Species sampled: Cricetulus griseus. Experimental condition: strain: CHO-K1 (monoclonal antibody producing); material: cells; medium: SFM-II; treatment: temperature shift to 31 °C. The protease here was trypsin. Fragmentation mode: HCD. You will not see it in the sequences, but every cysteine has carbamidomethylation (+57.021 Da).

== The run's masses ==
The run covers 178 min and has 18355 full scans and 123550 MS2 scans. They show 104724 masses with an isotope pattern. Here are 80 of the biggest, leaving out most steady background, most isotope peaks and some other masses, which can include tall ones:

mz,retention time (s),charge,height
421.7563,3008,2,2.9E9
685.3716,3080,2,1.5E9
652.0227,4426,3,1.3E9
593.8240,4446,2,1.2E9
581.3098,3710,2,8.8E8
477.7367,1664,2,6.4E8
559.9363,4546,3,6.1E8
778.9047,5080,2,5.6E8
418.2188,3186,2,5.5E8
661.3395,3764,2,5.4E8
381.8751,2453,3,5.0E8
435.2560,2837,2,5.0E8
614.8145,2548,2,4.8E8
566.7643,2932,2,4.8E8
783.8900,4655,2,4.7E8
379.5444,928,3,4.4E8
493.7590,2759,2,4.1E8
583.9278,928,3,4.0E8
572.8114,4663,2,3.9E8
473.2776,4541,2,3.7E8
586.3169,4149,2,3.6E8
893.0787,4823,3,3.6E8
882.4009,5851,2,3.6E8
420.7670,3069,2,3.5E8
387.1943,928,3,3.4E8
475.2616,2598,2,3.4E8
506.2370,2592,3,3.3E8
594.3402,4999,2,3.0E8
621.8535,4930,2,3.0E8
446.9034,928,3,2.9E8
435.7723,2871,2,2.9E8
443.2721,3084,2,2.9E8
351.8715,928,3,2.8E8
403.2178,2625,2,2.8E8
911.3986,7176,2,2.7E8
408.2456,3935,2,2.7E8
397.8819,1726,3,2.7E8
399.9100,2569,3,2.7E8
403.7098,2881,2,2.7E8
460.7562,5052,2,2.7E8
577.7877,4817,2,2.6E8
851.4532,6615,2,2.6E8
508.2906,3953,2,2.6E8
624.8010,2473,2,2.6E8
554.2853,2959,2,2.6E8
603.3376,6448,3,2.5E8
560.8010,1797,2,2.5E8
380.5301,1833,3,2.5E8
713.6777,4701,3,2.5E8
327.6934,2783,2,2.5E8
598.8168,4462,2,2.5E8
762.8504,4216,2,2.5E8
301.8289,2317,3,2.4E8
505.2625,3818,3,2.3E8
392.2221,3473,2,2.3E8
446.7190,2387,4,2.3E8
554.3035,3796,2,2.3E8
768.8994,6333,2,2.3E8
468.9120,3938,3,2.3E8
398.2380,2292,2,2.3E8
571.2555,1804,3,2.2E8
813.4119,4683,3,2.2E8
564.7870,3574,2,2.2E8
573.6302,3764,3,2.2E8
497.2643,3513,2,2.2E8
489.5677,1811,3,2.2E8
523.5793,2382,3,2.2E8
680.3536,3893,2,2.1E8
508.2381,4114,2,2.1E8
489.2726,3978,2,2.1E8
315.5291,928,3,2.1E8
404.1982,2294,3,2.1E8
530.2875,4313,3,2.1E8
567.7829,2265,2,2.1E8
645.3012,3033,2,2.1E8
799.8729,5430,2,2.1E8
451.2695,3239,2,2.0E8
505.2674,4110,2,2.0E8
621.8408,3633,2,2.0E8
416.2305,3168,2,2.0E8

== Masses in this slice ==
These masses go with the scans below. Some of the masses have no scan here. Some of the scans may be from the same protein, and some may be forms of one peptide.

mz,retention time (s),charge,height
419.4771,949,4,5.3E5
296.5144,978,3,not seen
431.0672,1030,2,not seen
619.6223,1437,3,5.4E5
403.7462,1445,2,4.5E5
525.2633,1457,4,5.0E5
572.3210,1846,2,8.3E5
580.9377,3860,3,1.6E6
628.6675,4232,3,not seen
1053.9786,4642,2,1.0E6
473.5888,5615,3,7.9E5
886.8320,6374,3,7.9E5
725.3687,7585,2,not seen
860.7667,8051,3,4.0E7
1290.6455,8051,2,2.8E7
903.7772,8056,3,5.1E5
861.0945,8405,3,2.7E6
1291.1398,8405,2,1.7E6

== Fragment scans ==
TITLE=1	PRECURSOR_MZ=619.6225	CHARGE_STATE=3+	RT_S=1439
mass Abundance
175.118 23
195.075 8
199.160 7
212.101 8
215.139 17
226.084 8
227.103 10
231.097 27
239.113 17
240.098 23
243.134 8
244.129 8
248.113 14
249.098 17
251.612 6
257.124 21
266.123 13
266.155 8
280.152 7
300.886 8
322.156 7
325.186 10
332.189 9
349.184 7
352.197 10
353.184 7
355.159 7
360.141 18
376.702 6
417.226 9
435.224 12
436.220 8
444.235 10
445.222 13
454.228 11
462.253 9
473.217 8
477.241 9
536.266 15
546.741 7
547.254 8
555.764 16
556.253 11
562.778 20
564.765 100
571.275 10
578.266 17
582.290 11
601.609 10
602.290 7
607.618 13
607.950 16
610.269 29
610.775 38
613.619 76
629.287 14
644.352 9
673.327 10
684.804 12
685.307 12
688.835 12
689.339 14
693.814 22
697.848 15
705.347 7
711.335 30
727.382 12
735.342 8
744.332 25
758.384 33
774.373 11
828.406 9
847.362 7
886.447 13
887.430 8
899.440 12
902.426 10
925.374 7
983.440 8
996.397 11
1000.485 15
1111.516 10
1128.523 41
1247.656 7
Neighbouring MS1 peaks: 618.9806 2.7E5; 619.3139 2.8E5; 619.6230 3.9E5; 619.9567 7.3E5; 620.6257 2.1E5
Annotation: 564.765 y10^2+; 613.619 precursor-H2O^3+; 1128.523 y10; 711.335 b6-H2O; 231.097 int. TE; 744.332 y13^2+; 240.098 b2-NH3; 693.814 y12^2+; 257.124 b2; 360.141 int. TEE; 215.139 int. IT; 239.113 b2-H2O; 555.764 y10-H2O^2+; 536.266 y5; 629.287 y11^2+; 685.307 y12-H2O^2+ 13C; 684.804 y12-H2O^2+; 774.373 y7; 454.228 b4-NH3; 556.253 y10-NH3^2+; 582.290 b5-H2O; 352.197 b3-H2O; 902.426 y8; 673.327 y6; 227.103 int. EP; 244.129 y2-NH3; 847.362 b15-NH3^2+; 353.184 b3-NH3; 355.159 int. PEQ
Proposed sequence: QQITEEPEQTHTSSNK
Assignment confidence: 99%
Source protein: Ras-related protein Rab-23 (Rab23, A0A8C2QEY0)
Apparently also in the isolation window: QHPVPPAQNQNQNQVR, charge 3, m/z 618.98; its peaks: 175.118 y1; 266.123 b2; 727.382 b7; 758.384 y6; 886.447 y7; 1000.485 y8

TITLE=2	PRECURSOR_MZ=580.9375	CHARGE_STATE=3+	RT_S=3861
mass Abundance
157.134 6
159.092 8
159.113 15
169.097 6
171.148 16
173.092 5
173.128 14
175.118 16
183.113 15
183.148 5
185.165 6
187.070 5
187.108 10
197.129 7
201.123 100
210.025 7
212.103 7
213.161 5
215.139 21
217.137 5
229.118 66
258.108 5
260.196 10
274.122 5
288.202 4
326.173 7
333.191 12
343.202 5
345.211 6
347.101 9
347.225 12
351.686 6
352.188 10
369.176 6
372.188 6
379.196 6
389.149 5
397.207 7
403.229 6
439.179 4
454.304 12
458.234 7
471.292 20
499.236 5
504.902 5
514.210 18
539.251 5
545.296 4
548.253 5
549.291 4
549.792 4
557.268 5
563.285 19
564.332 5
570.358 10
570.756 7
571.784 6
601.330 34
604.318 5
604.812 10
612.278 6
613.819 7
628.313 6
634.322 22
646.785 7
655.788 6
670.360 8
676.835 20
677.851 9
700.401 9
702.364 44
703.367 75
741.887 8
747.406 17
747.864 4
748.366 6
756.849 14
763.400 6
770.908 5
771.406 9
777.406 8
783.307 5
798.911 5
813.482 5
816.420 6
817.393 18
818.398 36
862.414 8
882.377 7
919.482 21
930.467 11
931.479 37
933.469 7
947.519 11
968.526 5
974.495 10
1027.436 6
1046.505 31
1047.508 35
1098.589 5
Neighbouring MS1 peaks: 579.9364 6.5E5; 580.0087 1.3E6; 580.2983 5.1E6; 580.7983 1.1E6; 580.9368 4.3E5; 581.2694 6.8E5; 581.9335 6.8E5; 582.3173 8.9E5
Annotation: 201.123 a2; 229.118 b2; 471.292 y4; 676.835 y12^2+; 756.849 y13^2+; 930.467 y8; 570.358 y5; 260.196 y2; 628.313 y11^2+; 816.420 y7; 504.902 y13^3+; 389.149 b3; 343.202 y6^2+
Proposed sequence: DICPSTHNMDVPNIK
Assignment confidence: 99%
Source protein: Eukaryotic translation initiation factor 5A (Eif5a, A0A8C2MWQ9)

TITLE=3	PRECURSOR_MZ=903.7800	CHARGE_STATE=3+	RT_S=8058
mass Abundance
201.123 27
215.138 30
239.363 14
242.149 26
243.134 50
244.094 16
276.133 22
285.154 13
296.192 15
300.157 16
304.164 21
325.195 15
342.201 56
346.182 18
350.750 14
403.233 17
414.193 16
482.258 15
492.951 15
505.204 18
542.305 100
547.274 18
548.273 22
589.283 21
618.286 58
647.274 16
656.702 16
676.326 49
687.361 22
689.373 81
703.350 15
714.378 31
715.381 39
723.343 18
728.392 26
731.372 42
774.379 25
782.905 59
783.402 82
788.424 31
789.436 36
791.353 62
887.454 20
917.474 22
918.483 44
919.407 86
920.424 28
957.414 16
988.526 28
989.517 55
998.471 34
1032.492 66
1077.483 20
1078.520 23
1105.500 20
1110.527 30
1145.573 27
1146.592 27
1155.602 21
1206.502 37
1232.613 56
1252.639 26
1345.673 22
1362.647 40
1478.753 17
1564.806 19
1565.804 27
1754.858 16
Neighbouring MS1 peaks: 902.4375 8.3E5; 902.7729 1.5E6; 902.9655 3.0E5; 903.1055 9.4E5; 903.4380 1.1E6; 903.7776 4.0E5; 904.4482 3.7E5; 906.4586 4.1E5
Annotation: 919.407 y8; 783.402 y14^2+; 1032.492 y9; 791.353 y7; 618.286 b5; 1232.613 y11; 676.326 y6; 731.372 b6; 1145.573 y10; 1565.804 y14; 774.379 y14-H2O^2+; 1345.673 y12; 589.283 y5; 304.164 y2; 505.204 b4; 403.233 y3
Proposed sequence: NDFQLIGIQDGYLSLLQDSGEVRE
Assignment confidence: 99%
Source protein: Eukaryotic translation initiation factor 5A (Eif5a, A0A8C2MWQ9)

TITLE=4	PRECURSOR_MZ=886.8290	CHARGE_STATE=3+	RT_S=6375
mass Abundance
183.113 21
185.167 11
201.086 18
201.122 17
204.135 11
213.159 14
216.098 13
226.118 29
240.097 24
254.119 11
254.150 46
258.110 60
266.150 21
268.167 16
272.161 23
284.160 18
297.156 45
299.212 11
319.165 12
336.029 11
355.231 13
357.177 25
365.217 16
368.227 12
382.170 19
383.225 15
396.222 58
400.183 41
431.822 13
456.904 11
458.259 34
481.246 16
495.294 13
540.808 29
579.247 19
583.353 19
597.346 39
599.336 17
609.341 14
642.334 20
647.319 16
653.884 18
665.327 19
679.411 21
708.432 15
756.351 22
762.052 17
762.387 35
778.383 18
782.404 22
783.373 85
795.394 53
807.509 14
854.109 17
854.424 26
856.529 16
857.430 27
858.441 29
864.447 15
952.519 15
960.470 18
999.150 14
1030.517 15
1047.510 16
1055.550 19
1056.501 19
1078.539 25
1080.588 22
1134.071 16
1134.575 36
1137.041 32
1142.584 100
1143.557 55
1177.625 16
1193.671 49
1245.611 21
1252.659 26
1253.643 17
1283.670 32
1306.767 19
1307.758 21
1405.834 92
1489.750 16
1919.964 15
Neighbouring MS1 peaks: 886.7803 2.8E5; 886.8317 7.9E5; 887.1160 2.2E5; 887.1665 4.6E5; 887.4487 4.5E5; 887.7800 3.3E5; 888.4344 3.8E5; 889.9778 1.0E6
Annotation: 1193.671 y11; 597.346 y11^2+; 540.808 y10^2+; 1080.588 y10; 642.334 b6; 1306.767 y12; 653.884 y12^2+
Proposed sequence: EGVDKIRLTGGEPLIRPDVVDIVAP
Assignment confidence: 35%
Alternatives: anything else (confidence 65%)
Source protein: Molybdenum cofactor synthesis 1 (Mocs1, A0A8C2MSX5), if the peptide is right

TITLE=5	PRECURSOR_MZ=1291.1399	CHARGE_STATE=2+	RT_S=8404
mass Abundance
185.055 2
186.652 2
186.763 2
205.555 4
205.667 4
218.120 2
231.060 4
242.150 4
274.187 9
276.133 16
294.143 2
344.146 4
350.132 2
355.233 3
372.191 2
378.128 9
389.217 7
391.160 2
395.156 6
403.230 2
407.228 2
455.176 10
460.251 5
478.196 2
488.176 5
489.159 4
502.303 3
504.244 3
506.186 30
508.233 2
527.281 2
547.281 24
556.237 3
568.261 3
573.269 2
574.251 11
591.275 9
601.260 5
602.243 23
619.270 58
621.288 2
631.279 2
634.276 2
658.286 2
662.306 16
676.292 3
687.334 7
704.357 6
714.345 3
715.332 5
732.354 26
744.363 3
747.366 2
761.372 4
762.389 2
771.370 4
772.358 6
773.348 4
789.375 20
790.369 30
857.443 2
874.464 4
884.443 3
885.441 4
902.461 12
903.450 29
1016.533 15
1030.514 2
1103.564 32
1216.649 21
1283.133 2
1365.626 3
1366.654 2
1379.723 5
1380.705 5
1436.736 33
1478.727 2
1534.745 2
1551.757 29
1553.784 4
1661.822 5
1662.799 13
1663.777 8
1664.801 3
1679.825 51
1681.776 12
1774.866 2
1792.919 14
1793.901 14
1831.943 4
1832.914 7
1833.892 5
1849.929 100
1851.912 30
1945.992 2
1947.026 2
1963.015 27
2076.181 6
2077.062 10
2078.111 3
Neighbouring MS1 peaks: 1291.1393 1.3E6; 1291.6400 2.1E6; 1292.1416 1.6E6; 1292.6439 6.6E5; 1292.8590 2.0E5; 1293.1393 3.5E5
Annotation: 1849.929 y17; 619.270 b5; 1679.825 y15; 1436.736 y13; 1103.564 y10; 506.186 b4; 790.369 y7; 903.450 y8; 1551.757 y14; 1963.015 y18; 732.354 b6; 547.281 y5; 602.243 b5-NH3; 1216.649 y11; 789.375 b7; 276.133 int. FQ; 662.306 y6; 1016.533 y9; 1792.919 y16; 1662.799 y15-NH3; 902.461 b8; 591.275 a5; 274.187 y2; 378.128 b3; 1832.914 y17-NH3; 389.217 int. FQL; 704.357 a6; 601.260 b5-H2O; 460.251 y4; 1379.723 y12; 715.332 b6-NH3; 488.176 b4-H2O; 771.370 b7-H2O; 489.159 b4-NH3; 874.464 a8; 231.060 b2; 885.441 b8-NH3; 773.348 y7-NH3; 242.150 int. QL; 502.303 int. FQLI; 355.233 int. QLI; 504.244 int. DFQL; 714.345 b6-H2O; 884.443 b8-H2O; 1365.626 b12; 1030.514 b9; 391.160 int. DFQ; 1534.745 y14-NH3; 1774.866 b16-NH3; 350.132 a3; 403.230 y3; 1945.992 y18-NH3
Proposed sequence: N[Deamidated]DFQLIGIQDGYLSLLQDSGEVR
Assignment confidence: 98%
Source protein: Eukaryotic translation initiation factor 5A (Eif5a, A0A8C2MWQ9)

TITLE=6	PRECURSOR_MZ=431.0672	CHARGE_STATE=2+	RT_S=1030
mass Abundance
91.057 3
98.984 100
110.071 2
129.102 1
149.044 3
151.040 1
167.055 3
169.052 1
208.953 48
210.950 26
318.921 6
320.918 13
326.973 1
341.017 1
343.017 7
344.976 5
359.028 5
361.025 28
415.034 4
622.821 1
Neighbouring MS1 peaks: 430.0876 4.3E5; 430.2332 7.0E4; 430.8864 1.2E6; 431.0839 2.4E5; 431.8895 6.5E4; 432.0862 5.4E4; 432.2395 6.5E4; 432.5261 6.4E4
Annotation: no assignments
Proposed sequence: not identified

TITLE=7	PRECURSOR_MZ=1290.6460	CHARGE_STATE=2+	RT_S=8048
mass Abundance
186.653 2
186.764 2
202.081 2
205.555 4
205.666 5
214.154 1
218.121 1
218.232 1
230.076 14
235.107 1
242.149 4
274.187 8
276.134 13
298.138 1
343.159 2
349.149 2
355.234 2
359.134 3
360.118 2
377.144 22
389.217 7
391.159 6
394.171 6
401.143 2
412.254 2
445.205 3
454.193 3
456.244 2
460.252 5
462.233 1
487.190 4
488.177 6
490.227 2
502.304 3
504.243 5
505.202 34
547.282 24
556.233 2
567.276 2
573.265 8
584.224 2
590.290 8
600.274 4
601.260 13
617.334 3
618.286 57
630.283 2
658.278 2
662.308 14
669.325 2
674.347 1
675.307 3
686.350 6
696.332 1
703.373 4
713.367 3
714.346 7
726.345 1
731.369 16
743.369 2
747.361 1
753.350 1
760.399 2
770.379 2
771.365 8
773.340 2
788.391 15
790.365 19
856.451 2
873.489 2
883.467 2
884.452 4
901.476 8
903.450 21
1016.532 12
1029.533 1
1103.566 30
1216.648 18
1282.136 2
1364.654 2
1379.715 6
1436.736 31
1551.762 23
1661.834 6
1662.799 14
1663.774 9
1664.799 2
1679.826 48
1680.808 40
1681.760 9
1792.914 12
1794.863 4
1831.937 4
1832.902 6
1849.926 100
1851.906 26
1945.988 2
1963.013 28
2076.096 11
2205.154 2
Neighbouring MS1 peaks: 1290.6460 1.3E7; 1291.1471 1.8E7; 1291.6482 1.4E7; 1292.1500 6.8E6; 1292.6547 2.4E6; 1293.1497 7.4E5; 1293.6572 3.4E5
Against scan 5, the neutral mass is about 0.99 Da lighter. Shared peaks include that scan's y11, y12, y13, y14, y15, y16, y17 and y18. Moved by the same mass: that scan's b2 to 230.076, b3 to 377.144, b4 to 505.202, b5 to 618.286, b6 to 731.369.
Annotation: 1849.926 y17; 618.286 b5; 1679.826 y15; 505.202 b4; 1436.736 y13; 1103.566 y10; 1963.013 y18; 547.282 y5; 1551.762 y14; 377.144 b3; 903.450 y8; 790.365 y7; 1216.648 y11; 731.369 b6; 788.391 b7; 1662.799 y15-NH3; 230.076 b2; 662.308 y6; 601.260 b5-NH3; 276.134 int. FQ; 1016.532 y9; 1792.914 y16; 2076.096 y19; 771.365 b7-NH3; 901.476 b8; 590.290 a5; 274.187 y2; 389.217 int. FQL; 714.346 b6-NH3; 1832.902 y17-NH3; 488.177 b4-NH3; 391.159 int. DFQ; 1379.715 y12; 504.243 int. DFQL; 460.252 y4; 884.452 b8-NH3; 703.373 a6; 487.190 b4-H2O; 242.149 int. QL; 600.274 b5-H2O; 502.304 int. FQLI; 359.134 b3-H2O; 770.379 b7-H2O; 1364.654 b12; 773.340 y7-NH3; 355.234 int. QLI; 202.081 a2; 883.467 b8-H2O; 1282.136 precursor-NH3^2+; 360.118 b3-NH3; 1945.988 y18-NH3; 412.254 int. QLIG; 349.149 a3; 760.399 a7; 1029.533 b9; 214.154 int. QL-CO
Proposed sequence: NDFQLIGIQDGYLSLLQDSGEVR
Assignment confidence: 99%
Source protein: Eukaryotic translation initiation factor 5A (Eif5a, A0A8C2MWQ9)

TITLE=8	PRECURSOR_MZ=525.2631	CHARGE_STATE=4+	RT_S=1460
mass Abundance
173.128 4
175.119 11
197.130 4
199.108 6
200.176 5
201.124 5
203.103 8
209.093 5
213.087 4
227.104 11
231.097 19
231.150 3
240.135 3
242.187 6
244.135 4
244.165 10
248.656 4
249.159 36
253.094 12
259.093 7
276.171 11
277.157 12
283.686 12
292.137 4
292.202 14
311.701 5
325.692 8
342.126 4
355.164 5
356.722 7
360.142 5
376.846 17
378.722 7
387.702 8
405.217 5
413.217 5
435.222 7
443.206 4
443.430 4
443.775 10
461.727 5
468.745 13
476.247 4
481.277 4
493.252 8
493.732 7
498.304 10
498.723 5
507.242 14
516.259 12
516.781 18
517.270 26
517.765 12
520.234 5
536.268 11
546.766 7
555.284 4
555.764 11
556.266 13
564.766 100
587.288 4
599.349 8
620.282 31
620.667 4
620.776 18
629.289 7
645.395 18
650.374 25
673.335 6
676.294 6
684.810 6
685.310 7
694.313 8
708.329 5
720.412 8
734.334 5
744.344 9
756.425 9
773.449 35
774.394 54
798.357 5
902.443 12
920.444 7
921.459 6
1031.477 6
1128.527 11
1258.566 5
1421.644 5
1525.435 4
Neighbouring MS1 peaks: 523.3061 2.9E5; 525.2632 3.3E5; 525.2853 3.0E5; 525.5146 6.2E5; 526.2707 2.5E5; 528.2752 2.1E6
Relative to scan 1, this peptide measures about 241.18 Da heavier. Shared peaks include that scan's y5, y6, y8, y10, y10^2+, y11^2+ and y13^2+. Moved by the same mass: scan 1's b2 to 498.304 (b4 here).
Annotation: 564.766 y10^2+; 620.282 y11-H2O^2+; 620.776 y11-NH3^2+; 376.846 y10^3+; 507.242 y9-H2O^2+; 556.266 y10-H2O^2+ 13C; 902.443 y8; 555.764 y10-H2O^2+; 1128.527 y10; 536.268 y5; 498.304 b4; 744.344 y13^2+; 694.313 int. PEQTHT; 629.289 y11^2+; 435.222 y4; 356.722 b6^2+; 685.310 y12-NH3^2+; 673.335 y6; 1031.477 y9; 684.810 y12-H2O^2+; 242.187 b2; 360.142 int. TEE; 355.164 int. PEQ; 555.284 b14^3+; 481.277 b4-NH3; 443.206 y8-NH3^2+
Proposed sequence: LKQQITEEPEQTHTSSNK
Assignment confidence: 99%
Source protein: Ras-related protein Rab-23 (Rab23, A0A8C2QEY0)

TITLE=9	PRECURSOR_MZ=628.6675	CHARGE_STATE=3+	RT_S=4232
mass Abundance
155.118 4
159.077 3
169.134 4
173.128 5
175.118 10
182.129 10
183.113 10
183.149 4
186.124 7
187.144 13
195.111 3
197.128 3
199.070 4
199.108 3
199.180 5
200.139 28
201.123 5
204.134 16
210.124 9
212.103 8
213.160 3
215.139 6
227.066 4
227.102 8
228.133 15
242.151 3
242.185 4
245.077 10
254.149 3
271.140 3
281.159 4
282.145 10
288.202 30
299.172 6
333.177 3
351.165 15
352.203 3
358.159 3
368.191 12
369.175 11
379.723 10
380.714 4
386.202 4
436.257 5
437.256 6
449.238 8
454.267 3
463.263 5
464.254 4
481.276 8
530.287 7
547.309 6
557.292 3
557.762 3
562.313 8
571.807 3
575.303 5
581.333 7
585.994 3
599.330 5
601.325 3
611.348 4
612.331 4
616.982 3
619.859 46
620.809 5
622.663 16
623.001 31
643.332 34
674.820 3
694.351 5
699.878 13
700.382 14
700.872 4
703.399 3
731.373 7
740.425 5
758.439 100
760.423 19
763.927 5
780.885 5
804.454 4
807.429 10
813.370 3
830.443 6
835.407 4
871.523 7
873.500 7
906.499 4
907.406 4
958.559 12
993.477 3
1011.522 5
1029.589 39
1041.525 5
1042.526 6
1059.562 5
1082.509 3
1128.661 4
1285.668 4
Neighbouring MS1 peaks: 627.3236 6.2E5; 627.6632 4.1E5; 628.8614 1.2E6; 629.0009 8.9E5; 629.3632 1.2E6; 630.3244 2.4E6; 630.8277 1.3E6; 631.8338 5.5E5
Annotation: 643.332 y12^2+; 623.001 precursor-NH3^3+; 760.423 y7; 204.134 y2; 622.663 precursor-H2O^3+; 700.382 y13^2+ 13C; 699.878 y13^2+; 245.077 b2; 807.429 b7-H2O; 873.500 y8; 530.287 y10^2+; 186.124 y2-H2O; 581.333 b5-H2O; 437.256 y8^2+; 547.309 y15^3+; 763.927 y14^2+; 575.303 y5; 1059.562 y10; 380.714 y7^2+; 1285.668 y12; 227.066 b2-H2O; 358.159 b3; 703.399 y6; 333.177 y3; 557.292 y5-H2O; 352.203 y6^2+
Proposed sequence: EDLKLPEGELGKEIEGK
Assignment confidence: 99%
Source protein: a variant or close relative of Eukaryotic translation initiation factor 5A (Eif5a, A0A8C2MWQ9)
Apparently also in the isolation window: QVASIPVLSGGTK, charge 2, m/z 628.86; its peaks: 228.133 b2; 299.172 b3; 386.202 b4; 449.238 y5; 758.439 y8; 871.523 y9; 958.559 y10; 1029.589 y11; 1128.661 y12

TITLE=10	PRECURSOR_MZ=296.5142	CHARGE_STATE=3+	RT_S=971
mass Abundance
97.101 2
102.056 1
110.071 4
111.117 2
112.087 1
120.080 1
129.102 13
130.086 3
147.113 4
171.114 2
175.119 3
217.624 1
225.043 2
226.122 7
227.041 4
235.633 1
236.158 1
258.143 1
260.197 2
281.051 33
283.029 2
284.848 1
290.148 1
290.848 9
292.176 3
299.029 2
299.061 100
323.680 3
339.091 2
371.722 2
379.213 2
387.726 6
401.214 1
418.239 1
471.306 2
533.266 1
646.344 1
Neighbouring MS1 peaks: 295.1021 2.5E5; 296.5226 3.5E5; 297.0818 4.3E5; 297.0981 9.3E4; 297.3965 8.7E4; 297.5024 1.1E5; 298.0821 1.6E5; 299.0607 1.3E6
Annotation: 387.726 y6^2+; 175.119 y1; 323.680 y5^2+; 379.213 y6-NH3^2+; 533.266 y4; 290.148 y2; 401.214 y3-NH3; 418.239 y3; 112.087 imm R-NH3; 646.344 y5
Proposed sequence: LKLDKDR
Assignment confidence: 90%
Source protein: Large ribosomal subunit protein uL24 (Rpl26, A0A3L7GMJ6)

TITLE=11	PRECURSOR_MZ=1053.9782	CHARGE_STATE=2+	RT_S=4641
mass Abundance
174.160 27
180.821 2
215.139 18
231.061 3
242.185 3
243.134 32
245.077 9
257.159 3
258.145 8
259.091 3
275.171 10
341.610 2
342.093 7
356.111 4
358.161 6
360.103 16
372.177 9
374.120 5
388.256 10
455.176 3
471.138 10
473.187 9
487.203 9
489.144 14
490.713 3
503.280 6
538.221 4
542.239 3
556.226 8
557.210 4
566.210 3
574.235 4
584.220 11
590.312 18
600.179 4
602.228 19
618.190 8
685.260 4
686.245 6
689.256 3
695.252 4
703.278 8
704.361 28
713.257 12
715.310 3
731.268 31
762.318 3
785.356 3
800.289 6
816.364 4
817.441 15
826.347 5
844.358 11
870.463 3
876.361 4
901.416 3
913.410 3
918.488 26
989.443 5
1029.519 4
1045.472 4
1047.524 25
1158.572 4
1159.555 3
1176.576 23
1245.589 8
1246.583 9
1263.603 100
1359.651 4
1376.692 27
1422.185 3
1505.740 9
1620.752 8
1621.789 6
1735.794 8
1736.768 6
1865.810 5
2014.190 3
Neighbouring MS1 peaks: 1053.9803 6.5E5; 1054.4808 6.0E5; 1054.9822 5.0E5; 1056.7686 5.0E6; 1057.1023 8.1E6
Annotation: 1263.603 y11; 243.134 b2; 731.268 b6; 704.361 y6; 1376.692 y12; 918.488 y8; 1047.524 y9; 1176.576 y10; 602.228 b5; 590.312 y5; 215.139 a2; 360.103 int. EDD; 817.441 y7; 489.144 int. EEDD; 713.257 b6-H2O; 844.358 b7; 584.220 b5-H2O; 275.171 y2; 388.256 y3; 245.077 int. ED; 473.187 int. DDEI; 1246.583 y11-NH3; 487.203 b4; 1505.740 y13; 372.177 b3; 258.145 y2-NH3; 703.278 a6; 1620.752 y14; 1735.794 y15; 1245.589 y11-H2O; 342.093 int. EDD-H2O; 503.280 y4; 358.161 int. DEI; 374.120 int. EED; 826.347 b7-H2O; 816.364 a7; 1045.472 precursor-NH3^2+; 356.111 int. EED-H2O; 1029.519 y9-H2O; 1359.651 y12-NH3; 574.235 a5; 1158.572 y10-H2O; 257.159 y2-H2O; 1159.555 y10-NH3; 259.091 int. EE; 231.061 int. DD
Proposed sequence: LEEDDEISEETLNSDIQK
Assignment confidence: 99%
Source protein: DNA repair protein SWI5 homolog (I79_021012, G3IBJ1)

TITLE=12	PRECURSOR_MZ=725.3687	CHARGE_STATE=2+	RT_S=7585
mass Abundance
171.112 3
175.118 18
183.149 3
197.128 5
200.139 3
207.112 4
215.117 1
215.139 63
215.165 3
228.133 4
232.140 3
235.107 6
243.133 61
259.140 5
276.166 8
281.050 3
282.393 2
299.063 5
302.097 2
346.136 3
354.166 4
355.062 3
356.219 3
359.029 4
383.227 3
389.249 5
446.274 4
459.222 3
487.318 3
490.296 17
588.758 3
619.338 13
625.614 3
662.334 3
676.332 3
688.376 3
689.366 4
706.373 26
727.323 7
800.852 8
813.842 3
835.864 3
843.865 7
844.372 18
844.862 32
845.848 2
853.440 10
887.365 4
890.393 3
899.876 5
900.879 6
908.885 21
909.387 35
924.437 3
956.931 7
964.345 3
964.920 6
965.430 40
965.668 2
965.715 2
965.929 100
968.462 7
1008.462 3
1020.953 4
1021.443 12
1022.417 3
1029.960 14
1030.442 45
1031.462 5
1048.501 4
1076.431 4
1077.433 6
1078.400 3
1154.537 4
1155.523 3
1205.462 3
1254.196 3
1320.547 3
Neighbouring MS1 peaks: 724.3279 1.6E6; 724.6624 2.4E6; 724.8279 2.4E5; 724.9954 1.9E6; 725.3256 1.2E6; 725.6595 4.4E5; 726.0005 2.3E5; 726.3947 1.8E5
Annotation: no assignments
Proposed sequence: no confident match

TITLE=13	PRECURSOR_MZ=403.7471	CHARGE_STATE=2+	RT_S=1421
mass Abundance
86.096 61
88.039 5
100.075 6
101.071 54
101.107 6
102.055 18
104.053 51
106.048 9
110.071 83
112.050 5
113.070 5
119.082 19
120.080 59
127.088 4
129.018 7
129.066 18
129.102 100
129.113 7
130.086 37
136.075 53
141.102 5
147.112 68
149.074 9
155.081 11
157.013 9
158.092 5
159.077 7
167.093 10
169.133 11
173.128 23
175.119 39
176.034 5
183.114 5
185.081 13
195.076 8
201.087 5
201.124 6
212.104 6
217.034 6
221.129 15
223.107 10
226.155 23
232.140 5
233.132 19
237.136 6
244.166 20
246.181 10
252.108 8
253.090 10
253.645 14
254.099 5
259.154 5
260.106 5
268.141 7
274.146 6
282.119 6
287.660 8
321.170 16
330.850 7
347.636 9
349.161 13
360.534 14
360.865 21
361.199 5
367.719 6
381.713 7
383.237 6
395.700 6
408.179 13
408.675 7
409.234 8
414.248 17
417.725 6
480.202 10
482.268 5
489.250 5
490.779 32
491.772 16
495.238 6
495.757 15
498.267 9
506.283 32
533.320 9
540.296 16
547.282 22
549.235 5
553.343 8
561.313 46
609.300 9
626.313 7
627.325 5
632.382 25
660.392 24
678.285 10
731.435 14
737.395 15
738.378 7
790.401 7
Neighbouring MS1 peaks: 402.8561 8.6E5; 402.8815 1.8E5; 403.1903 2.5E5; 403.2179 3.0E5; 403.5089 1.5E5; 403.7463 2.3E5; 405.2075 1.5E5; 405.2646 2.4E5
Annotation: no assignments
Proposed sequence: no reliable match

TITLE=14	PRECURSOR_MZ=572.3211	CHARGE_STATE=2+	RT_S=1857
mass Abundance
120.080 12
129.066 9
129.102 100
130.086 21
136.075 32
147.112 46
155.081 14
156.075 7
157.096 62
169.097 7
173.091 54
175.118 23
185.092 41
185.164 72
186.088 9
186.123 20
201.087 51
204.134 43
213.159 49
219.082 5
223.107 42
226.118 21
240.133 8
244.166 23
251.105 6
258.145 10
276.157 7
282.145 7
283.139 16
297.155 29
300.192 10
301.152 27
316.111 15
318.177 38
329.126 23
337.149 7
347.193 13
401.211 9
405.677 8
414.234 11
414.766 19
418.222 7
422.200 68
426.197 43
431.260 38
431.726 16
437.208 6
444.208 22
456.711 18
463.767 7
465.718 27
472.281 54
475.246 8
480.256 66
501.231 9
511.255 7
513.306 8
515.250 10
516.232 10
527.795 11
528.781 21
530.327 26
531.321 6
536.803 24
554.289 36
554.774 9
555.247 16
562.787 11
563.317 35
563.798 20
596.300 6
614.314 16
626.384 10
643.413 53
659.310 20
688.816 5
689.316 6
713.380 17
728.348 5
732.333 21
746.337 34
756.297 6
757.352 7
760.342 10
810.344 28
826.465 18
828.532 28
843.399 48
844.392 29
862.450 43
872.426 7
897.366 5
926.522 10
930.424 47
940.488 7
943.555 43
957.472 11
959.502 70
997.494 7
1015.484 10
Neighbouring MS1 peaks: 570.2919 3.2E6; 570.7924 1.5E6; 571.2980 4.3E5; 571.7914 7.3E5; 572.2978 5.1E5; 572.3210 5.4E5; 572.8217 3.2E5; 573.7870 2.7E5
Annotation: 129.102 y1-H2O; 643.413 y6; 147.112 y1; 426.197 b4-H2O; 563.317 precursor-H2O^2+; 530.327 y5; 244.166 y2; 444.208 b4; 130.086 y1-NH3; 614.314 b6; 626.384 y6-NH3; 258.145 b2; 501.231 b5; 513.306 y5-NH3; 240.133 b2-H2O; 596.300 b6-H2O
Proposed sequence: KEEGGLKGTPK
Assignment confidence: 70%
Alternatives: anything else (confidence 30%)
Source protein: Neurite extension and migration factor isoform X2 (Nexmif, A0A9J7GMK1), if the peptide is right
Apparently also in the isolation window: VLSPSGSNPER, charge 2, m/z 571.79; its peaks: 175.118 y1; 213.159 b2; 300.192 b3; 401.211 y3; 659.310 y6; 746.337 y7; 843.399 y8; 930.424 y9

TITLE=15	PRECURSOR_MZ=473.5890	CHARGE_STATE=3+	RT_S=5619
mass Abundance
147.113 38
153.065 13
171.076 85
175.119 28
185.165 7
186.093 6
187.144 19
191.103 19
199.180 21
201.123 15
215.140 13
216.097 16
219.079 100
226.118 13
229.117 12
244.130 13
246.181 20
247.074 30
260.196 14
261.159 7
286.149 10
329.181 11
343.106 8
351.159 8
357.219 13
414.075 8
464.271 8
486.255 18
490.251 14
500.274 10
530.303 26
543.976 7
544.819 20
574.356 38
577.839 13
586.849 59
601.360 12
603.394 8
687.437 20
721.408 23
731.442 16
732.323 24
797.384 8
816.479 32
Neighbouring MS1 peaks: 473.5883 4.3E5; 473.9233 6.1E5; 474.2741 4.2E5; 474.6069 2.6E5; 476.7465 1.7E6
Annotation: 219.079 a2; 586.849 y10^2+; 147.113 y1; 574.356 y5; 816.479 y7; 247.074 b2; 530.303 y9^2+; 732.323 b6; 687.437 y6; 246.181 y2; 486.255 int. LDKE; 216.097 int. SQ; 201.123 int. IS; 577.839 y10-H2O^2+; 244.130 int. DK; 229.117 int. LD; 329.181 int. ISQ; 464.271 y8-NH3^2+
Proposed sequence: DMLDKEISQLVK
Assignment confidence: 99%
Source protein: DNA repair protein SWI5 homolog (I79_021012, G3IBJ1)

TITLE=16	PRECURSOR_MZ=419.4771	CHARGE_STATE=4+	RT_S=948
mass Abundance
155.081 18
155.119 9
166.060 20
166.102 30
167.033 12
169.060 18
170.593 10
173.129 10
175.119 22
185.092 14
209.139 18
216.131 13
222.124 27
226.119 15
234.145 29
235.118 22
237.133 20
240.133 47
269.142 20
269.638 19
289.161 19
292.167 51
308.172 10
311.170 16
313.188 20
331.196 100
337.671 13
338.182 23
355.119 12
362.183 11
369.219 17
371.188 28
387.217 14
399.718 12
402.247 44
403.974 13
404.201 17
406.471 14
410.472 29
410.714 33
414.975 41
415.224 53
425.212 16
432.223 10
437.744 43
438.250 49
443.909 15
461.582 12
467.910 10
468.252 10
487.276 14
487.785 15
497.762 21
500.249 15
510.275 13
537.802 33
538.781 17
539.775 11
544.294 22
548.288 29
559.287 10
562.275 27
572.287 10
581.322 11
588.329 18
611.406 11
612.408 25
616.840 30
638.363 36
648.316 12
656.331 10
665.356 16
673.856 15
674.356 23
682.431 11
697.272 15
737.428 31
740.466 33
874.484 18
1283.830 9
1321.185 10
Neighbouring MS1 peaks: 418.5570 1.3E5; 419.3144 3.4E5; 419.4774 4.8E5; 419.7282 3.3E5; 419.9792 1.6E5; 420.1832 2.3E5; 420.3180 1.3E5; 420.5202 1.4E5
Annotation: 331.196 y3; 415.224 precursor-NH3^4+; 292.167 y8^3+; 240.133 b2-H2O; 437.744 y8^2+; 414.975 precursor-H2O^4+; 638.363 y6; 537.802 y10^2+; 737.428 y7; 166.102 y3^2+; 616.840 y12^2+; 234.145 y2; 338.182 int. TVH; 674.356 y13^2+ 13C; 235.118 int. HP; 237.133 int. VH; 313.188 y3-H2O; 874.484 y8; 209.139 int. VH-CO; 588.329 y11^2+; 369.219 y7^2+; 538.781 b11-H2O^2+; 311.170 b3-H2O; 425.212 b4-H2O; 665.356 y13-NH3^2+; 226.119 y4-NH3^2+; 500.249 b5; 673.856 y13^2+; 387.217 y15^4+; 185.092 int. PS; 487.276 y9^2+; 510.275 b15^3+; 216.131 y2-H2O; 308.172 int. GIH; 468.252 y4
Proposed sequence: EKANGTTVHVGIHPSK
Assignment confidence: 99%
Source protein: Large ribosomal subunit protein uL24 (Rpl26, A0A3L7GMJ6)
Apparently also in the isolation window: GCHVNECLNR, charge 3, m/z 420.18; its peaks: 175.119 y1; 289.161 y2; 355.119 b3; 402.247 y3; 562.275 y4; 697.272 b6

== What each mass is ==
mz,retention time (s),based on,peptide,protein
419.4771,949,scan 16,EKANGTTVHVGIHPSK,Rpl26
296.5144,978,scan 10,LKLDKDR,Rpl26
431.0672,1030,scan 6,no label,-
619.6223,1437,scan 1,QQITEEPEQTHTSSNK,Rab23
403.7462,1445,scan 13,no label,-
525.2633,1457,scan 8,LKQQITEEPEQTHTSSNK,Rab23
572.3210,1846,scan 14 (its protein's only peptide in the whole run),KEEGGLKGTPK (uncertain),"Nexmif, if the peptide is right (rests on one peptide)"
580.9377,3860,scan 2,DICPSTHNMDVPNIK,Eif5a
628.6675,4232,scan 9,EDLKLPEGELGKEIEGK,a variant or close relative of Eif5a
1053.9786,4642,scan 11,LEEDDEISEETLNSDIQK,DNA repair protein SWI5 homolog (G3IBJ1)
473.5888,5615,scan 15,DMLDKEISQLVK,DNA repair protein SWI5 homolog (G3IBJ1)
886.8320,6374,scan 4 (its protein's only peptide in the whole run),EGVDKIRLTGGEPLIRPDVVDIVAP (only a guess),"Mocs1, if the peptide is right (rests on one peptide)"
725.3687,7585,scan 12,no label,-
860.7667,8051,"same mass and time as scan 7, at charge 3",NDFQLIGIQDGYLSLLQDSGEVR,Eif5a
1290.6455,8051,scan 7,NDFQLIGIQDGYLSLLQDSGEVR,Eif5a
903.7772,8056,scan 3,NDFQLIGIQDGYLSLLQDSGEVRE,Eif5a
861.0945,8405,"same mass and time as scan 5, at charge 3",N[Deamidated]DFQLIGIQDGYLSLLQDSGEVR,Eif5a
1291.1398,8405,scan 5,N[Deamidated]DFQLIGIQDGYLSLLQDSGEVR,Eif5a

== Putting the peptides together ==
- Scans 1 and 8: 2 peptides of Ras-related protein Rab-23 (Rab23, A0A8C2QEY0). These scans cover residues 173-190 of its 237 residues.
- Scans 2, 3, 5, 7 and 9: 4 peptides of Eukaryotic translation initiation factor 5A (Eif5a, A0A8C2MWQ9) or of its close relatives.
- Scans 10 and 16: 2 peptides of Large ribosomal subunit protein uL24 (Rpl26, A0A3L7GMJ6). These scans cover residues 88-103 and 109-115 of its 145 residues.
- Scans 11 and 15: 2 peptides of DNA repair protein SWI5 homolog (I79_021012, G3IBJ1). These scans cover residues 643-660 and 666-677 of its 948 residues.